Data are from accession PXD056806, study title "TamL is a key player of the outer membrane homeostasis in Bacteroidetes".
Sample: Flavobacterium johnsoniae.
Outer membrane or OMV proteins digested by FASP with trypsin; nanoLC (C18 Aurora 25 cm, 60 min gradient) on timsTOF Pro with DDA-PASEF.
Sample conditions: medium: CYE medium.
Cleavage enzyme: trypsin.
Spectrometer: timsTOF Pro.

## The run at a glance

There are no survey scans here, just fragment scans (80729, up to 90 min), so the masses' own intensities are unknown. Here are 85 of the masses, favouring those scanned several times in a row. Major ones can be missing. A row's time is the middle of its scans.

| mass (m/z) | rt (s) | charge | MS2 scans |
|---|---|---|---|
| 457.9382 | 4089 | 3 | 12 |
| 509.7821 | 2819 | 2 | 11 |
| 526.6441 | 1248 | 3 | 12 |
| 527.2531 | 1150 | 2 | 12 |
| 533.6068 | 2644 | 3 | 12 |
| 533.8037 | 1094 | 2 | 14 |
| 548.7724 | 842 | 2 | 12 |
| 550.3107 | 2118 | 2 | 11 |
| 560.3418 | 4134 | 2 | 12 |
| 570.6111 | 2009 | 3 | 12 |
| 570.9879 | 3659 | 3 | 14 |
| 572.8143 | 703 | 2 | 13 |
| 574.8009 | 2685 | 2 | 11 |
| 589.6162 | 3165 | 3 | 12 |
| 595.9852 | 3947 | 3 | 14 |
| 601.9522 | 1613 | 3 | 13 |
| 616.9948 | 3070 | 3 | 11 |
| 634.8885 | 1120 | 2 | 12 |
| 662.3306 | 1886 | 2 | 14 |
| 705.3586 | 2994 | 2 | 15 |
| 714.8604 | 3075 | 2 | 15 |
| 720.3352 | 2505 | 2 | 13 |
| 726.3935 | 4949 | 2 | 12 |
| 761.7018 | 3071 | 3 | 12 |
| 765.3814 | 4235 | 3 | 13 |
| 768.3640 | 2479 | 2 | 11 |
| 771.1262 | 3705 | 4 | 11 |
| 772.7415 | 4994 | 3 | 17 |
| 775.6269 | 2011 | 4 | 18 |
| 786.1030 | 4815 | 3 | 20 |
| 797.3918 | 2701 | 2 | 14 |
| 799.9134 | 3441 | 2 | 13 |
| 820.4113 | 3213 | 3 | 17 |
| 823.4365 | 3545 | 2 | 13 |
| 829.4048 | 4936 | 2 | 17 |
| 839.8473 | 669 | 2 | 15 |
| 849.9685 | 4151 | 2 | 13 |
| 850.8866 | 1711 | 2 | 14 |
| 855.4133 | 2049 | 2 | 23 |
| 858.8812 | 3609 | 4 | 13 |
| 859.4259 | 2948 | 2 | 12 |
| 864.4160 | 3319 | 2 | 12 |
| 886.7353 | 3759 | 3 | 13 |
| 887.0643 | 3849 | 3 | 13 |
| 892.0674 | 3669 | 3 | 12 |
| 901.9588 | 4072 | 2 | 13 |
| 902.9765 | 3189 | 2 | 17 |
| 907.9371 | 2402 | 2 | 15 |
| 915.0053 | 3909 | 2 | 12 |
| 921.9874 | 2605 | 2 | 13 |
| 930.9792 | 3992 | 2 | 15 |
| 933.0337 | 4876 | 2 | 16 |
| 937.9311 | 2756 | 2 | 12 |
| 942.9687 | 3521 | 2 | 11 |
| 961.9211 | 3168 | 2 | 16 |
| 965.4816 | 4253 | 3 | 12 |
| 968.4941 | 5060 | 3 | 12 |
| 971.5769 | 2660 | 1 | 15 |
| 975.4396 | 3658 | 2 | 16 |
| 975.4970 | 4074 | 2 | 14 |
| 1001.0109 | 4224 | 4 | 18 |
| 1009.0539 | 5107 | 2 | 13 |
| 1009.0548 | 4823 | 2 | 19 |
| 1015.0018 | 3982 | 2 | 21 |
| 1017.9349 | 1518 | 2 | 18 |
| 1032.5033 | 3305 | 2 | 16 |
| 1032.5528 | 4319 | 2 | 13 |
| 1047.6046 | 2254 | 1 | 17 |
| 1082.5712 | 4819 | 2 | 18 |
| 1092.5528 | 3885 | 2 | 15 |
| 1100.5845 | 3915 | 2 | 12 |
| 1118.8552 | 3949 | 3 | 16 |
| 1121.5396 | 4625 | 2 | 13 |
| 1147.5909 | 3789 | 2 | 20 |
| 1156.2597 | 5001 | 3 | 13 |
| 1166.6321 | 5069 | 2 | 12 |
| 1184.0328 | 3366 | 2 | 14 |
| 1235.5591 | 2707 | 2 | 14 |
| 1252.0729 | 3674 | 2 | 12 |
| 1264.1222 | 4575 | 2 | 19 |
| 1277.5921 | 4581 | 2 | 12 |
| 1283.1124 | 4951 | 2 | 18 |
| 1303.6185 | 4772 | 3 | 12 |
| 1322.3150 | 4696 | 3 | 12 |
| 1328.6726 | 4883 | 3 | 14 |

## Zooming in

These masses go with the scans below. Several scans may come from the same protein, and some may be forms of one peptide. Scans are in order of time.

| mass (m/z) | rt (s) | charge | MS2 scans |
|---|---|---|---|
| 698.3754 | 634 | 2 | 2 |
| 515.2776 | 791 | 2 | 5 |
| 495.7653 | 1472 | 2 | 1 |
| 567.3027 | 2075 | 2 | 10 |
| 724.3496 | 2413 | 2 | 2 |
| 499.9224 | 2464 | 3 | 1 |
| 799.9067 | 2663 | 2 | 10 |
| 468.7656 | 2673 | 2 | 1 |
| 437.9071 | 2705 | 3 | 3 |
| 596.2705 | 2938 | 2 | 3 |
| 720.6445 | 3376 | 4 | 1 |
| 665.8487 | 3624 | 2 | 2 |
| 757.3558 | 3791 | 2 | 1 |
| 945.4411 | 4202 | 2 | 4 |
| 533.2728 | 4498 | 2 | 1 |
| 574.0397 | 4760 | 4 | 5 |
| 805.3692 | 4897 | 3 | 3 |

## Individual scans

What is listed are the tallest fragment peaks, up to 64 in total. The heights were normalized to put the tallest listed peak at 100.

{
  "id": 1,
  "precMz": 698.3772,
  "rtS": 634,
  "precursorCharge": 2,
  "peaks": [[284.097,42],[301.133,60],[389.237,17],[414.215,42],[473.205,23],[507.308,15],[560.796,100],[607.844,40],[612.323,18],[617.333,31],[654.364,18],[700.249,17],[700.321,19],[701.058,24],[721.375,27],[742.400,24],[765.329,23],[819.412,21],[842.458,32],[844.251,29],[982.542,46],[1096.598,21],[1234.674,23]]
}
What it could be:
* YHLAEKQHIEK | 0.98
Protein: L-glutamate gamma-semialdehyde dehydrogenase (SAMN05444388_101152, A0A1M5FX64)
Peaks accounted for: 301.133: b(2); 389.237: y(3); 414.215: b(3); 507.308: internal KQHI; 560.796: b(9)(2+); 607.844: y(10)-H2O(2+); 654.364: y(5); 742.400: b(6); 982.542: y(8)

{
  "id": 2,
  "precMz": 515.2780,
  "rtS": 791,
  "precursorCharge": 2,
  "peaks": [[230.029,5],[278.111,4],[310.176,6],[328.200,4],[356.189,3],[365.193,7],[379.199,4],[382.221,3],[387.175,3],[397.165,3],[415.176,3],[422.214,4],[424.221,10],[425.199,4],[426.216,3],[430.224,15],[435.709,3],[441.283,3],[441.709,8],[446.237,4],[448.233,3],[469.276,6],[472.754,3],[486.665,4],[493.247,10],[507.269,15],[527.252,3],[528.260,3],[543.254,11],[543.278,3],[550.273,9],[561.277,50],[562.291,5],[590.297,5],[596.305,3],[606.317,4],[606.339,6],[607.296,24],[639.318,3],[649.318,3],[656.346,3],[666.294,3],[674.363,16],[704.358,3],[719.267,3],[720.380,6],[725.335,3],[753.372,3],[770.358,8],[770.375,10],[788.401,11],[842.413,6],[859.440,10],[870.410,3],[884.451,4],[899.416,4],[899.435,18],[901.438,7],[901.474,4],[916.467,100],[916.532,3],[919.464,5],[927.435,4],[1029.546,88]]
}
What it could be:
* IGANIHNYK | 0.99
Protein: L-glutamate gamma-semialdehyde dehydrogenase (SAMN05444388_101152, A0A1M5FX64)
Peaks accounted for: 310.176: y(2); 328.200: a(4); 356.189: b(4); 365.193: internal NIH; 424.221: y(3); 430.224: y(7)(2+); 441.283: a(5); 469.276: b(5); 528.260: internal IHNY; 561.277: y(4); 606.339: b(6); 674.363: y(5); 720.380: b(7); 788.401: y(6); 842.413: y(7)-NH3; 859.440: y(7); 899.435: y(8)-NH3; 916.467: y(8); 1029.546: precursor

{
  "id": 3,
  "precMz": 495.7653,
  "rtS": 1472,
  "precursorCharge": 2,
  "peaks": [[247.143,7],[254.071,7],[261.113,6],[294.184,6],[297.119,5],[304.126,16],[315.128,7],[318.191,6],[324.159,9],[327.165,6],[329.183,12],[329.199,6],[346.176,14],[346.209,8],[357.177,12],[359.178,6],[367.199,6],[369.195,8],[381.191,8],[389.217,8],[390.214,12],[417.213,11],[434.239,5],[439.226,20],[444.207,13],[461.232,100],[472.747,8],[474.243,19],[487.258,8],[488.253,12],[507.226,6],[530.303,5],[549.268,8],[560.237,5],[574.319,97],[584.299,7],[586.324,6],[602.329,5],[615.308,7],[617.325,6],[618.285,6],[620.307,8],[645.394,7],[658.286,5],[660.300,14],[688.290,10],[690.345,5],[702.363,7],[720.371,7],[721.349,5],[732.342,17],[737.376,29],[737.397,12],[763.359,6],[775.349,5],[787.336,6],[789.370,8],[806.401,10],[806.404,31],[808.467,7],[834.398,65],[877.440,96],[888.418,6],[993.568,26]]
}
What it could be:
* LAS[Dehydrated]YIDQAK | 0.90
Protein: L-glutamate gamma-semialdehyde dehydrogenase (SAMN05444388_101152, A0A1M5FX64)
Peaks accounted for: 315.128: internal DQA; 329.183: y(3)-NH3; 346.176: internal S[Dehydrated]YI; 346.209: y(3); 357.177: internal IDQ; 369.195: y(6)(2+); 389.217: a(4); 417.213: b(4); 439.226: y(8)(2+); 444.207: y(4)-NH3; 461.232: y(4); 487.258: precursor-NH3(2+); 530.303: b(5); 574.319: y(5); 737.376: y(6); 789.370: y(7)-NH3; 806.404: y(7); 877.440: y(8)

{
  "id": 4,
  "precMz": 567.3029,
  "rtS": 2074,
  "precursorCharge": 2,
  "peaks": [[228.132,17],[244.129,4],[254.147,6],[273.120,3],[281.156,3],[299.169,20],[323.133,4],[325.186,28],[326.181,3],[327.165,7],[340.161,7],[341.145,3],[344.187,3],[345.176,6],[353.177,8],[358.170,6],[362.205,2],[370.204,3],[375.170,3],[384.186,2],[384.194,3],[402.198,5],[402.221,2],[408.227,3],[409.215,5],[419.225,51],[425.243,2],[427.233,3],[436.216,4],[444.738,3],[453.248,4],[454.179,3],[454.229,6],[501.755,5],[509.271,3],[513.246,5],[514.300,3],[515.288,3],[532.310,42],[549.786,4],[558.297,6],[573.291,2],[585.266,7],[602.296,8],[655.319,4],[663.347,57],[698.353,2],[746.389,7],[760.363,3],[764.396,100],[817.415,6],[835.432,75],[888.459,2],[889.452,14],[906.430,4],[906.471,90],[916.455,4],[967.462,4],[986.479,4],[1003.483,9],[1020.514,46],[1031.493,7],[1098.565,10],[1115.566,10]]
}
What it could be:
* INAATMIGQSK | 0.99
Protein: L-glutamate gamma-semialdehyde dehydrogenase (SAMN05444388_101152, A0A1M5FX64)
Peaks accounted for: 228.132: b(2); 244.129: internal AAT; 273.120: internal GQS; 281.156: b(3)-H2O; 299.169: b(3); 345.176: y(3)-NH3; 353.177: b(4)-NH3; 358.170: internal NAAT; 362.205: y(3); 370.204: b(4); 375.170: internal AATM; 402.198: y(4)-NH3; 409.215: y(8)-H2O(2+); 419.225: y(4); 444.738: y(9)-H2O(2+); 453.248: b(5)-H2O; 454.229: b(5)-NH3; 501.755: y(10)-H2O(2+); 514.300: y(5)-H2O; 515.288: y(5)-NH3; 532.310: y(5); 558.297: precursor-H2O(2+); 585.266: b(6)-NH3; 602.296: b(6); 663.347: y(6); 698.353: b(7)-NH3; 746.389: y(7)-H2O; 764.396: y(7); 817.415: y(8)-H2O; 835.432: y(8); 888.459: y(9)-H2O; 889.452: y(9)-NH3; 906.471: y(9); 1003.483: y(10)-NH3; 1020.514: y(10)

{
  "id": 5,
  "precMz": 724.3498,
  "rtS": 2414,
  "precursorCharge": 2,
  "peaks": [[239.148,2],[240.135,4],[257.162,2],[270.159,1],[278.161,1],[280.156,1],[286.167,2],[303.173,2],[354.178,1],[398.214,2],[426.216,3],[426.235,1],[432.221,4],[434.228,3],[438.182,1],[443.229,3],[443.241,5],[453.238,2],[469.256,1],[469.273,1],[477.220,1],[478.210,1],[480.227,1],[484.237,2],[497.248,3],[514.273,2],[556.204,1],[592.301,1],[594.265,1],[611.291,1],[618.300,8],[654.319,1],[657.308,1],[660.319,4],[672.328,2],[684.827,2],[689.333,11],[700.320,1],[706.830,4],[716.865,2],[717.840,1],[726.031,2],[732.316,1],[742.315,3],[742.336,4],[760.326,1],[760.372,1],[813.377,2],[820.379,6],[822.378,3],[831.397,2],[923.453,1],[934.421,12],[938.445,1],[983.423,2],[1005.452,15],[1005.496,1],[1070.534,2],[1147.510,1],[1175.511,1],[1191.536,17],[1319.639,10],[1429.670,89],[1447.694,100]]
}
What it could be:
* QKWANMAWEQR | 0.99
Protein: L-glutamate gamma-semialdehyde dehydrogenase (SAMN05444388_101152, A0A1M5FX64)
Peaks accounted for: 239.148: b(2)-H2O; 240.135: b(2)-NH3; 257.162: b(2); 303.173: y(2); 426.216: b(3)-NH3; 432.221: y(3); 443.241: b(3); 497.248: b(4)-NH3; 514.273: b(4); 611.291: b(5)-NH3; 618.300: y(4); 660.319: y(10)(2+); 689.333: y(5); 742.336: b(6)-NH3; 813.377: b(7)-NH3; 820.379: y(6); 934.421: y(7); 1005.452: y(8); 1191.536: y(9); 1319.639: y(10); 1447.694: precursor

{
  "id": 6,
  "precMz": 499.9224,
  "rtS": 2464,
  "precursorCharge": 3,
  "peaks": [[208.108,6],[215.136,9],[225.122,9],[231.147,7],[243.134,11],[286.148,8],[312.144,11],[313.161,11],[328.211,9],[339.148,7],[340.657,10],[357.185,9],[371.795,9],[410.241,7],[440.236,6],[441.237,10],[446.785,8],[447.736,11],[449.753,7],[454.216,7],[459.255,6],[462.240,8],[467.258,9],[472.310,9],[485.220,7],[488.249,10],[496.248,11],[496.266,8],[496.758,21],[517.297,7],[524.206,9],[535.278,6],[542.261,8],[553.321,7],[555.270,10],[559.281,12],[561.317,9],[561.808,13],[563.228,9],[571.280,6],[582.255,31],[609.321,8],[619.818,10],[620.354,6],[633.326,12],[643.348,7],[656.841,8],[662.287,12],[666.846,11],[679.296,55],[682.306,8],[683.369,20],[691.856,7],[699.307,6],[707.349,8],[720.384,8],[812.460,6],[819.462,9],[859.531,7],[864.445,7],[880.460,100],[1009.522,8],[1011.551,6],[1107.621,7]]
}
What it could be: none found

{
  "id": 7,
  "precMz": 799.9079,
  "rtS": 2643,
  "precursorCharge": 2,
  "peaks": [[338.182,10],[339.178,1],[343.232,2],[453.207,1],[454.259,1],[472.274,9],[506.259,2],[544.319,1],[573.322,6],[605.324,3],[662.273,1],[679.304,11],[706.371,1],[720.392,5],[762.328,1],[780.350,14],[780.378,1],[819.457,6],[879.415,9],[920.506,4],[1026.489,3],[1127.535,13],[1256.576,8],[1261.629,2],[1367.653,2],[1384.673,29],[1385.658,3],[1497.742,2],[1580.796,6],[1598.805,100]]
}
What it could be:
* TIKETFVTPEDYR | 0.99
Protein: L-glutamate gamma-semialdehyde dehydrogenase (SAMN05444388_101152, A0A1M5FX64)
Peaks accounted for: 338.182: y(2); 343.232: b(3); 453.207: y(3); 454.259: b(4)-H2O; 472.274: b(4); 506.259: internal KETF; 573.322: b(5); 662.273: y(5)-NH3; 679.304: y(5); 720.392: b(6); 780.350: y(6); 819.457: b(7); 879.415: y(7); 920.506: b(8); 1026.489: y(8); 1127.535: y(9); 1256.576: y(10); 1261.629: b(11); 1367.653: y(11)-NH3; 1384.673: y(11); 1497.742: y(12); 1598.805: precursor

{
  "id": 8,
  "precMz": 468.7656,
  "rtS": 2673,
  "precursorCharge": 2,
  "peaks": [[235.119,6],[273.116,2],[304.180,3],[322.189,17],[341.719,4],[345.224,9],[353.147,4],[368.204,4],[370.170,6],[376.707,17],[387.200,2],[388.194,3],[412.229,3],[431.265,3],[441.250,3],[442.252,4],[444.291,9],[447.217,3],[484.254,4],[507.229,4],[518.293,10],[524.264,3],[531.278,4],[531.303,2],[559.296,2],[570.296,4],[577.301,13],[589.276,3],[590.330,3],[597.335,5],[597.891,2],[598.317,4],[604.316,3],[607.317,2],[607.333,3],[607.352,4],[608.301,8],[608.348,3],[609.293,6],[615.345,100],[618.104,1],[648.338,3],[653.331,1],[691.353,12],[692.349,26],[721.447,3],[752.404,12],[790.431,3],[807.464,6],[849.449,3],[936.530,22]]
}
What it could be:
* IAHPSANVK | 0.99
Protein: L-glutamate gamma-semialdehyde dehydrogenase (SAMN05444388_101152, A0A1M5FX64)
Peaks accounted for: 235.119: internal HP; 304.180: b(3)-H2O; 322.189: b(3); 370.170: internal PSAN; 376.707: y(7)(2+); 387.200: b(8)-NH3(2+); 412.229: y(8)(2+); 431.265: y(4); 518.293: y(5); 559.296: b(6)-H2O; 577.301: b(6); 597.335: y(6)-H2O; 598.317: y(6)-NH3; 615.345: y(6); 691.353: b(7); 752.404: y(7); 790.431: b(8); 936.530: precursor

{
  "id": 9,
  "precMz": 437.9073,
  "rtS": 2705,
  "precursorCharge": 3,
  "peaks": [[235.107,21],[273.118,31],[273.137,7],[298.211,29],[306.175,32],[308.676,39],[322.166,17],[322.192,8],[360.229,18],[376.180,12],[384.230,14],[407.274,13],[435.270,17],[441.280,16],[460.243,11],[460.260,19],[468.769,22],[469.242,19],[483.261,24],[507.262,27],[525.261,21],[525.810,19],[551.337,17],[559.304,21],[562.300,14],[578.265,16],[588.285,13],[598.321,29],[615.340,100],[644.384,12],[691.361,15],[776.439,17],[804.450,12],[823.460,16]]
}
What it could be:
* DFIIAHPSANVK | 0.90
Protein: L-glutamate gamma-semialdehyde dehydrogenase (SAMN05444388_101152, A0A1M5FX64)
Peaks accounted for: 235.107: a(2); 273.118: internal SAN; 298.211: internal IIA; 360.229: y(3); 376.180: b(3); 435.270: internal IIAH; 460.260: y(9)-NH3(2+); 468.769: y(9)(2+); 469.242: internal PSANV; 525.261: b(10)-NH3(2+); 598.321: y(6)-NH3; 615.340: y(6)

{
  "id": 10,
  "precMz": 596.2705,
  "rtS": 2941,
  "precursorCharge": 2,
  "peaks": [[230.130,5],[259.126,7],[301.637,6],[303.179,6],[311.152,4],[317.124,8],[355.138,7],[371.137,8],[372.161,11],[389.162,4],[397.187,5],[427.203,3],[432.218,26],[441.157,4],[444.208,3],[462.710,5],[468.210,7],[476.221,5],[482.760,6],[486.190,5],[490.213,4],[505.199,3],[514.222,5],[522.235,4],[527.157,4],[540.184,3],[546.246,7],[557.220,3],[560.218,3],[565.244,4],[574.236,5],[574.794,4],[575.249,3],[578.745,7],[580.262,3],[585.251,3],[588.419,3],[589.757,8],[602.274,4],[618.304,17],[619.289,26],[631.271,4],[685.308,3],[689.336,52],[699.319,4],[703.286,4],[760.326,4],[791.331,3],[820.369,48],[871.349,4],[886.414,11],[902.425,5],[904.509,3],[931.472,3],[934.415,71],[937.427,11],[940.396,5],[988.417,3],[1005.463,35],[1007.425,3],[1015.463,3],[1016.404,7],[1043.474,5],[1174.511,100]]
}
Compared with scan 5, this peptide measures about 256.16 Da lighter. Recurring here: scan 5's y(2), y(3), y(4), y(5), y(6), y(7) and y(8).
What it could be:
* WANMAWEQR | 0.99
Protein: L-glutamate gamma-semialdehyde dehydrogenase (SAMN05444388_101152, A0A1M5FX64)
Peaks accounted for: 230.130: a(2); 303.179: y(2); 317.124: internal ANM; 355.138: b(3)-NH3; 372.161: b(3); 389.162: internal MAW; 432.218: y(3); 486.190: b(4)-NH3; 546.246: a(5); 557.220: b(5)-NH3; 574.236: b(5); 618.304: y(4); 689.336: y(5); 760.326: b(6); 820.369: y(6); 871.349: b(7)-H2O; 934.415: y(7); 988.417: y(8)-NH3; 1005.463: y(8)

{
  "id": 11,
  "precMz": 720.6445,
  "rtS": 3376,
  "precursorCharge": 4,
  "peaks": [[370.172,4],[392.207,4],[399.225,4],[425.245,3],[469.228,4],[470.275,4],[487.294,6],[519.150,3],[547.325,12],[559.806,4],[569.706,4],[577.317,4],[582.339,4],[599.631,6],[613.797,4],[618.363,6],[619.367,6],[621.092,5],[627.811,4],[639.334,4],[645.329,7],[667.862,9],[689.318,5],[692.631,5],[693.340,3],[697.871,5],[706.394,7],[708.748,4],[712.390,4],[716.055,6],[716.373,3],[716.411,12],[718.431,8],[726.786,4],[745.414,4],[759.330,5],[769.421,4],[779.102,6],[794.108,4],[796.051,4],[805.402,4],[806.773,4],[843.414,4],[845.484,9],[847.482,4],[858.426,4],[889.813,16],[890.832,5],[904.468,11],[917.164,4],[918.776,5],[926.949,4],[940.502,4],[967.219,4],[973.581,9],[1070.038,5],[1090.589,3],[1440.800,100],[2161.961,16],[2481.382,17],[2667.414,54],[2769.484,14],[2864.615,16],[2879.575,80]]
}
What it could be:
* IVGETGGKDFIIAHPSANVKQVATGITR | 0.90
Protein: L-glutamate gamma-semialdehyde dehydrogenase (SAMN05444388_101152, A0A1M5FX64)
Peaks accounted for: 370.172: internal PSAN; 399.225: b(4); 470.275: internal NVKQ; 487.294: y(9)(2+); 547.325: y(5); 618.363: y(6); 794.108: y(23)(3+); 845.484: y(8); 889.813: y(26)(3+); 904.468: b(18)(2+); 973.581: y(9); 2481.382: y(24); 2667.414: y(26); 2879.575: precursor

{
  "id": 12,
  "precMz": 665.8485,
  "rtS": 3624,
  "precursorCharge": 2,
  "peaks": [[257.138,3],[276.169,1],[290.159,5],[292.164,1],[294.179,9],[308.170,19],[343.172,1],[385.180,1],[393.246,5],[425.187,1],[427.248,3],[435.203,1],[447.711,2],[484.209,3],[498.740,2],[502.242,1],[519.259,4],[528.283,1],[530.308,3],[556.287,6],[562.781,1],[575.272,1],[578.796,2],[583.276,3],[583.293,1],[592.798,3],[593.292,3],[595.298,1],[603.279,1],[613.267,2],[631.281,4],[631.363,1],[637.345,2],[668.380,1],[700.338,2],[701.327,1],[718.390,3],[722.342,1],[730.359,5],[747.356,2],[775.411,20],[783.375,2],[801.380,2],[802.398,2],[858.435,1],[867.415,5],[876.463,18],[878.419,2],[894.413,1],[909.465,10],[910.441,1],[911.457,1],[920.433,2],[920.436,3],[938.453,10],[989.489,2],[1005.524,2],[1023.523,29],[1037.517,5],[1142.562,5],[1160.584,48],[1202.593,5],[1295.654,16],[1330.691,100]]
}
What it could be:
* GIHFTGSTHVFK | 0.99
Protein: L-glutamate gamma-semialdehyde dehydrogenase (SAMN05444388_101152, A0A1M5FX64)
Peaks accounted for: 276.169: y(2)-H2O; 290.159: b(3)-H2O; 294.179: y(2); 308.170: b(3); 393.246: y(3); 519.259: b(10)(2+); 530.308: y(4); 556.287: b(5); 592.798: b(11)(2+); 595.298: b(6)-H2O; 631.363: y(5); 637.345: y(11)(2+); 700.338: b(7); 718.390: y(6); 775.411: y(7); 783.375: b(8)-H2O; 801.380: b(8); 858.435: y(8)-H2O; 876.463: y(8); 920.436: b(9)-H2O; 938.453: b(9); 1005.524: y(9)-H2O; 1023.523: y(9); 1037.517: b(10); 1142.562: y(10)-H2O; 1160.584: y(10); 1330.691: precursor

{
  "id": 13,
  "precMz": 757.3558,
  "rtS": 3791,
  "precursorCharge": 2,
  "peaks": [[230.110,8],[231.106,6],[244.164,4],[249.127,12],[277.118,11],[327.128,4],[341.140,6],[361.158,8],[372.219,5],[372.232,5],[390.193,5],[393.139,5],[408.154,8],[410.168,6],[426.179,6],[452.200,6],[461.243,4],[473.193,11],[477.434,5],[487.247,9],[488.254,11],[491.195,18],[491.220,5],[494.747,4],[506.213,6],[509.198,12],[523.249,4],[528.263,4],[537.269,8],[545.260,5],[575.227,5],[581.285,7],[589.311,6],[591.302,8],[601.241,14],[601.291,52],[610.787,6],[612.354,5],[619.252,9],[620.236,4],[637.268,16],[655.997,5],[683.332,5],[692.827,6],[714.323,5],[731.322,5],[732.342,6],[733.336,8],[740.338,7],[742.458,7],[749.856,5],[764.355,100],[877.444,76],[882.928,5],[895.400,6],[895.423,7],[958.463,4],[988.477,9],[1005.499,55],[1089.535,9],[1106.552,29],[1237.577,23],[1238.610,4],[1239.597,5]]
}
What it could be:
* EFMTQIYNDQPK | 0.99
Protein: L-glutamate gamma-semialdehyde dehydrogenase (SAMN05444388_101152, A0A1M5FX64)
Peaks accounted for: 230.110: internal TQ; 244.164: y(2); 249.127: a(2); 277.118: b(2); 372.219: y(3); 393.139: internal YND; 408.154: b(3); 487.247: y(4); 491.195: b(4)-H2O; 494.747: y(8)-NH3(2+); 509.198: b(4); 545.260: y(9)-NH3(2+); 601.291: y(5); 610.787: y(10)-NH3(2+); 619.252: b(5)-H2O; 620.236: b(5)-NH3; 637.268: b(5); 692.827: y(11)(2+); 732.342: b(6)-H2O; 733.336: b(6)-NH3; 764.355: y(6); 877.444: y(7); 895.400: b(7)-H2O; 988.477: y(8)-NH3; 1005.499: y(8); 1089.535: y(9)-NH3; 1106.552: y(9); 1237.577: y(10)

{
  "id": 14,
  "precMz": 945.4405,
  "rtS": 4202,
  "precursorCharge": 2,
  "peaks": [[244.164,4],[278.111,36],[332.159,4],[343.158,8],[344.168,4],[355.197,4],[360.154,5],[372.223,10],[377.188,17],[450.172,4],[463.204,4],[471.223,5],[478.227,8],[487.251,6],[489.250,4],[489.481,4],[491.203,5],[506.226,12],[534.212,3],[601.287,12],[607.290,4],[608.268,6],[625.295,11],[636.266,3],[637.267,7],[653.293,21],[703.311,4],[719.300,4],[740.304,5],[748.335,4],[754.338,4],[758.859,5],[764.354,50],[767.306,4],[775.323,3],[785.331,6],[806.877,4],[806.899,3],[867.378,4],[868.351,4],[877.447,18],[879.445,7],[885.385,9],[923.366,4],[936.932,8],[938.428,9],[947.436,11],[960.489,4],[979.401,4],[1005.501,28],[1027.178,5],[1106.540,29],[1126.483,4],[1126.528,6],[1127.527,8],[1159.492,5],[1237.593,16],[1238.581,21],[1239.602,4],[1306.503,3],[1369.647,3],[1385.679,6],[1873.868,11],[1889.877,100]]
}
Relative to scan 13, this peptide measures about 376.17 Da heavier. The peaks in common include that scan's y(3), y(4), y(5), y(6), y(7), y(8), y(9) and y(10). Moved by the same mass: scan 13's b(2) to 653.293 (b(5) here), b(4) to 885.385 (b(7) here).
What it could be:
* YNVEFMTQIYNDQPK | 0.99
Protein: L-glutamate gamma-semialdehyde dehydrogenase (SAMN05444388_101152, A0A1M5FX64)
Peaks accounted for: 244.164: y(2); 278.111: b(2); 355.197: y(3)-NH3; 360.154: b(3)-NH3; 372.223: y(3); 377.188: b(3); 478.227: a(4); 487.251: y(4); 506.226: b(4); 601.287: y(5); 625.295: a(5); 636.266: b(5)-NH3; 653.293: b(5); 748.335: y(12)-H2O(2+); 764.354: y(6); 767.306: b(6)-NH3; 806.877: y(13)(2+); 867.378: b(7)-H2O; 868.351: b(7)-NH3; 877.447: y(7); 885.385: b(7); 936.932: precursor-NH3(2+); 1005.501: y(8); 1106.540: y(9); 1126.528: b(9); 1127.527: b(9) iso1; 1237.593: y(10); 1889.877: precursor

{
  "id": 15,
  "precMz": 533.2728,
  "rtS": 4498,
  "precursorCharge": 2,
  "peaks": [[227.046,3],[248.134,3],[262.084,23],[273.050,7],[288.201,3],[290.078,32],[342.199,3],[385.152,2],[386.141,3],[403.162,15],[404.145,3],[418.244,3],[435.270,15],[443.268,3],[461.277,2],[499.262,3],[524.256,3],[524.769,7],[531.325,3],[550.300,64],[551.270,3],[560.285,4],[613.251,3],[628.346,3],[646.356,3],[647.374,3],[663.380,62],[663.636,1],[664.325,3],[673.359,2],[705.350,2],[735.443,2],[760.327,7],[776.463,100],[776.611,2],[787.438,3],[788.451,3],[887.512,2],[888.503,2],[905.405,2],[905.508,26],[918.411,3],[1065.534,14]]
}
What it could be:
* C[Carbamidomethyl]ELIDFLR | 0.99
Protein: L-glutamate gamma-semialdehyde dehydrogenase (SAMN05444388_101152, A0A1M5FX64)
Peaks accounted for: 262.084: a(2); 288.201: y(2); 290.078: b(2); 342.199: internal LID; 385.152: b(3)-H2O; 403.162: b(3); 418.244: y(3)-NH3; 435.270: y(3); 550.300: y(4); 646.356: y(5)-NH3; 663.380: y(5); 760.327: b(6)-H2O; 776.463: y(6); 905.508: y(7); 1065.534: precursor

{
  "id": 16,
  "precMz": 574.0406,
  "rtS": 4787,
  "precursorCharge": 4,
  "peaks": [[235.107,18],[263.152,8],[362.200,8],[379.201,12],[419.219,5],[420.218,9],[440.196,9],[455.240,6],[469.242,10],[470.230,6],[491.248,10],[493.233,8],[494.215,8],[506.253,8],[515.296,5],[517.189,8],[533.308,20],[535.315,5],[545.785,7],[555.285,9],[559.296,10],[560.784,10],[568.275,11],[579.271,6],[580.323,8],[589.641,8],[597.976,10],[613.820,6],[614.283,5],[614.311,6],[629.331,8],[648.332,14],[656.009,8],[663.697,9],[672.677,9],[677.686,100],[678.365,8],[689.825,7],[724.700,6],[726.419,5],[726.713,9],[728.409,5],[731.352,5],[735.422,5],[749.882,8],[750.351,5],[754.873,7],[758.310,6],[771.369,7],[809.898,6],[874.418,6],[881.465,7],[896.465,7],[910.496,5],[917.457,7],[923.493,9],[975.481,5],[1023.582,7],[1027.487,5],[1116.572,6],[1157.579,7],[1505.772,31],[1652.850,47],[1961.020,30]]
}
What it could be:
* DFAGIHFTGSTHVFKDIWSK | 0.90
Protein: L-glutamate gamma-semialdehyde dehydrogenase (SAMN05444388_101152, A0A1M5FX64)
Peaks accounted for: 235.107: a(2); 420.218: y(3); 455.240: internal GIHF; 515.296: y(4)-H2O; 533.308: y(4); 580.323: y(9)(2+); 648.332: y(5); 677.686: y(18)(3+); 726.713: y(19)(3+); 750.351: b(14)-H2O(2+); 923.493: y(7); 1505.772: y(13); 1652.850: y(14)

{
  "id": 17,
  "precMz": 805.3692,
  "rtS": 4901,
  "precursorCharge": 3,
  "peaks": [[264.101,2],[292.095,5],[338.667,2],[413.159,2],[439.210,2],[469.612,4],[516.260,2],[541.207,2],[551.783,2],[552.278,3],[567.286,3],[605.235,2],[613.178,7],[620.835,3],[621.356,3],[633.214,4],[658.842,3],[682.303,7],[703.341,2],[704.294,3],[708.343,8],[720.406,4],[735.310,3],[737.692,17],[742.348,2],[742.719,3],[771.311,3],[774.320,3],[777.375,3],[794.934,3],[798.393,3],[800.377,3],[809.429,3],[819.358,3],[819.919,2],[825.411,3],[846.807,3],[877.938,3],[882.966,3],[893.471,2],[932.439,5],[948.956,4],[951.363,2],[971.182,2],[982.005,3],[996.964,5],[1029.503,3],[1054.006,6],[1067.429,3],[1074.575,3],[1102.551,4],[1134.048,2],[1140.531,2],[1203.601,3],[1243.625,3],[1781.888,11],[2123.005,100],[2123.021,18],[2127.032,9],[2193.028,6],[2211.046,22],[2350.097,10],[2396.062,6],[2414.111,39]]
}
What it could be:
* M[Oxidation]GSPEDFGNFITAVIHEGSFDK | 0.99
Protein: L-glutamate gamma-semialdehyde dehydrogenase (SAMN05444388_101152, A0A1M5FX64)
Peaks accounted for: 264.101: a(3); 292.095: b(3); 516.260: y(9)(2+); 551.783: y(10)(2+); 633.214: b(6); 658.842: y(12)(2+); 682.303: y(6); 708.343: y(19)(3+); 819.358: y(7); 932.439: y(8); 948.956: y(17)(2+); 951.363: b(9); 1102.551: y(10); 1134.048: y(21)(2+); 1203.601: y(11); 1781.888: y(16); 2123.005: y(19); 2193.028: y(20)-NH3

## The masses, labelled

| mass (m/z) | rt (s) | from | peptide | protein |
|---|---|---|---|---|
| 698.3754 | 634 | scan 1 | YHLAEKQHIEK | L-glutamate gamma-semialdehyde dehydrogenase (A0A1M5FX64) |
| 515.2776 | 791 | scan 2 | IGANIHNYK | L-glutamate gamma-semialdehyde dehydrogenase (A0A1M5FX64) |
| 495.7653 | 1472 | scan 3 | LAS[Dehydrated]YIDQAK | L-glutamate gamma-semialdehyde dehydrogenase (A0A1M5FX64) |
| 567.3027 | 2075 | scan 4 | INAATMIGQSK | L-glutamate gamma-semialdehyde dehydrogenase (A0A1M5FX64) |
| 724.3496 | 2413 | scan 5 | QKWANMAWEQR | L-glutamate gamma-semialdehyde dehydrogenase (A0A1M5FX64) |
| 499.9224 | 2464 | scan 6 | no label | - |
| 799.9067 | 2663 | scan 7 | TIKETFVTPEDYR | L-glutamate gamma-semialdehyde dehydrogenase (A0A1M5FX64) |
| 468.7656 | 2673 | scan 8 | IAHPSANVK | L-glutamate gamma-semialdehyde dehydrogenase (A0A1M5FX64) |
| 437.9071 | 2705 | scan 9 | DFIIAHPSANVK | L-glutamate gamma-semialdehyde dehydrogenase (A0A1M5FX64) |
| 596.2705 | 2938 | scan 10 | WANMAWEQR | L-glutamate gamma-semialdehyde dehydrogenase (A0A1M5FX64) |
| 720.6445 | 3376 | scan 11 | IVGETGGKDFIIAHPSANVKQVATGITR | L-glutamate gamma-semialdehyde dehydrogenase (A0A1M5FX64) |
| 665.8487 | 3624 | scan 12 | GIHFTGSTHVFK | L-glutamate gamma-semialdehyde dehydrogenase (A0A1M5FX64) |
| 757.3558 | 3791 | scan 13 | EFMTQIYNDQPK | L-glutamate gamma-semialdehyde dehydrogenase (A0A1M5FX64) |
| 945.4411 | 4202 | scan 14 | YNVEFMTQIYNDQPK | L-glutamate gamma-semialdehyde dehydrogenase (A0A1M5FX64) |
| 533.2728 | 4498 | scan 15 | C[Carbamidomethyl]ELIDFLR | L-glutamate gamma-semialdehyde dehydrogenase (A0A1M5FX64) |
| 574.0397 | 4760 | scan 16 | DFAGIHFTGSTHVFKDIWSK | L-glutamate gamma-semialdehyde dehydrogenase (A0A1M5FX64) |
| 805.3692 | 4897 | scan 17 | M[Oxidation]GSPEDFGNFITAVIHEGSFDK | L-glutamate gamma-semialdehyde dehydrogenase (A0A1M5FX64) |

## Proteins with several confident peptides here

- Scans 1, 2, 3, 4, 5, 7, 8, 9, 10, 11, 12, 13, 14, 15, 16 and 17: 16 peptides of L-glutamate gamma-semialdehyde dehydrogenase (SAMN05444388_101152, A0A1M5FX64). These scans cover residues 73-83, 93-103, 122-132, 143-165, 257-285, 290-317, 356-386 and 524-536 of its 541 residues.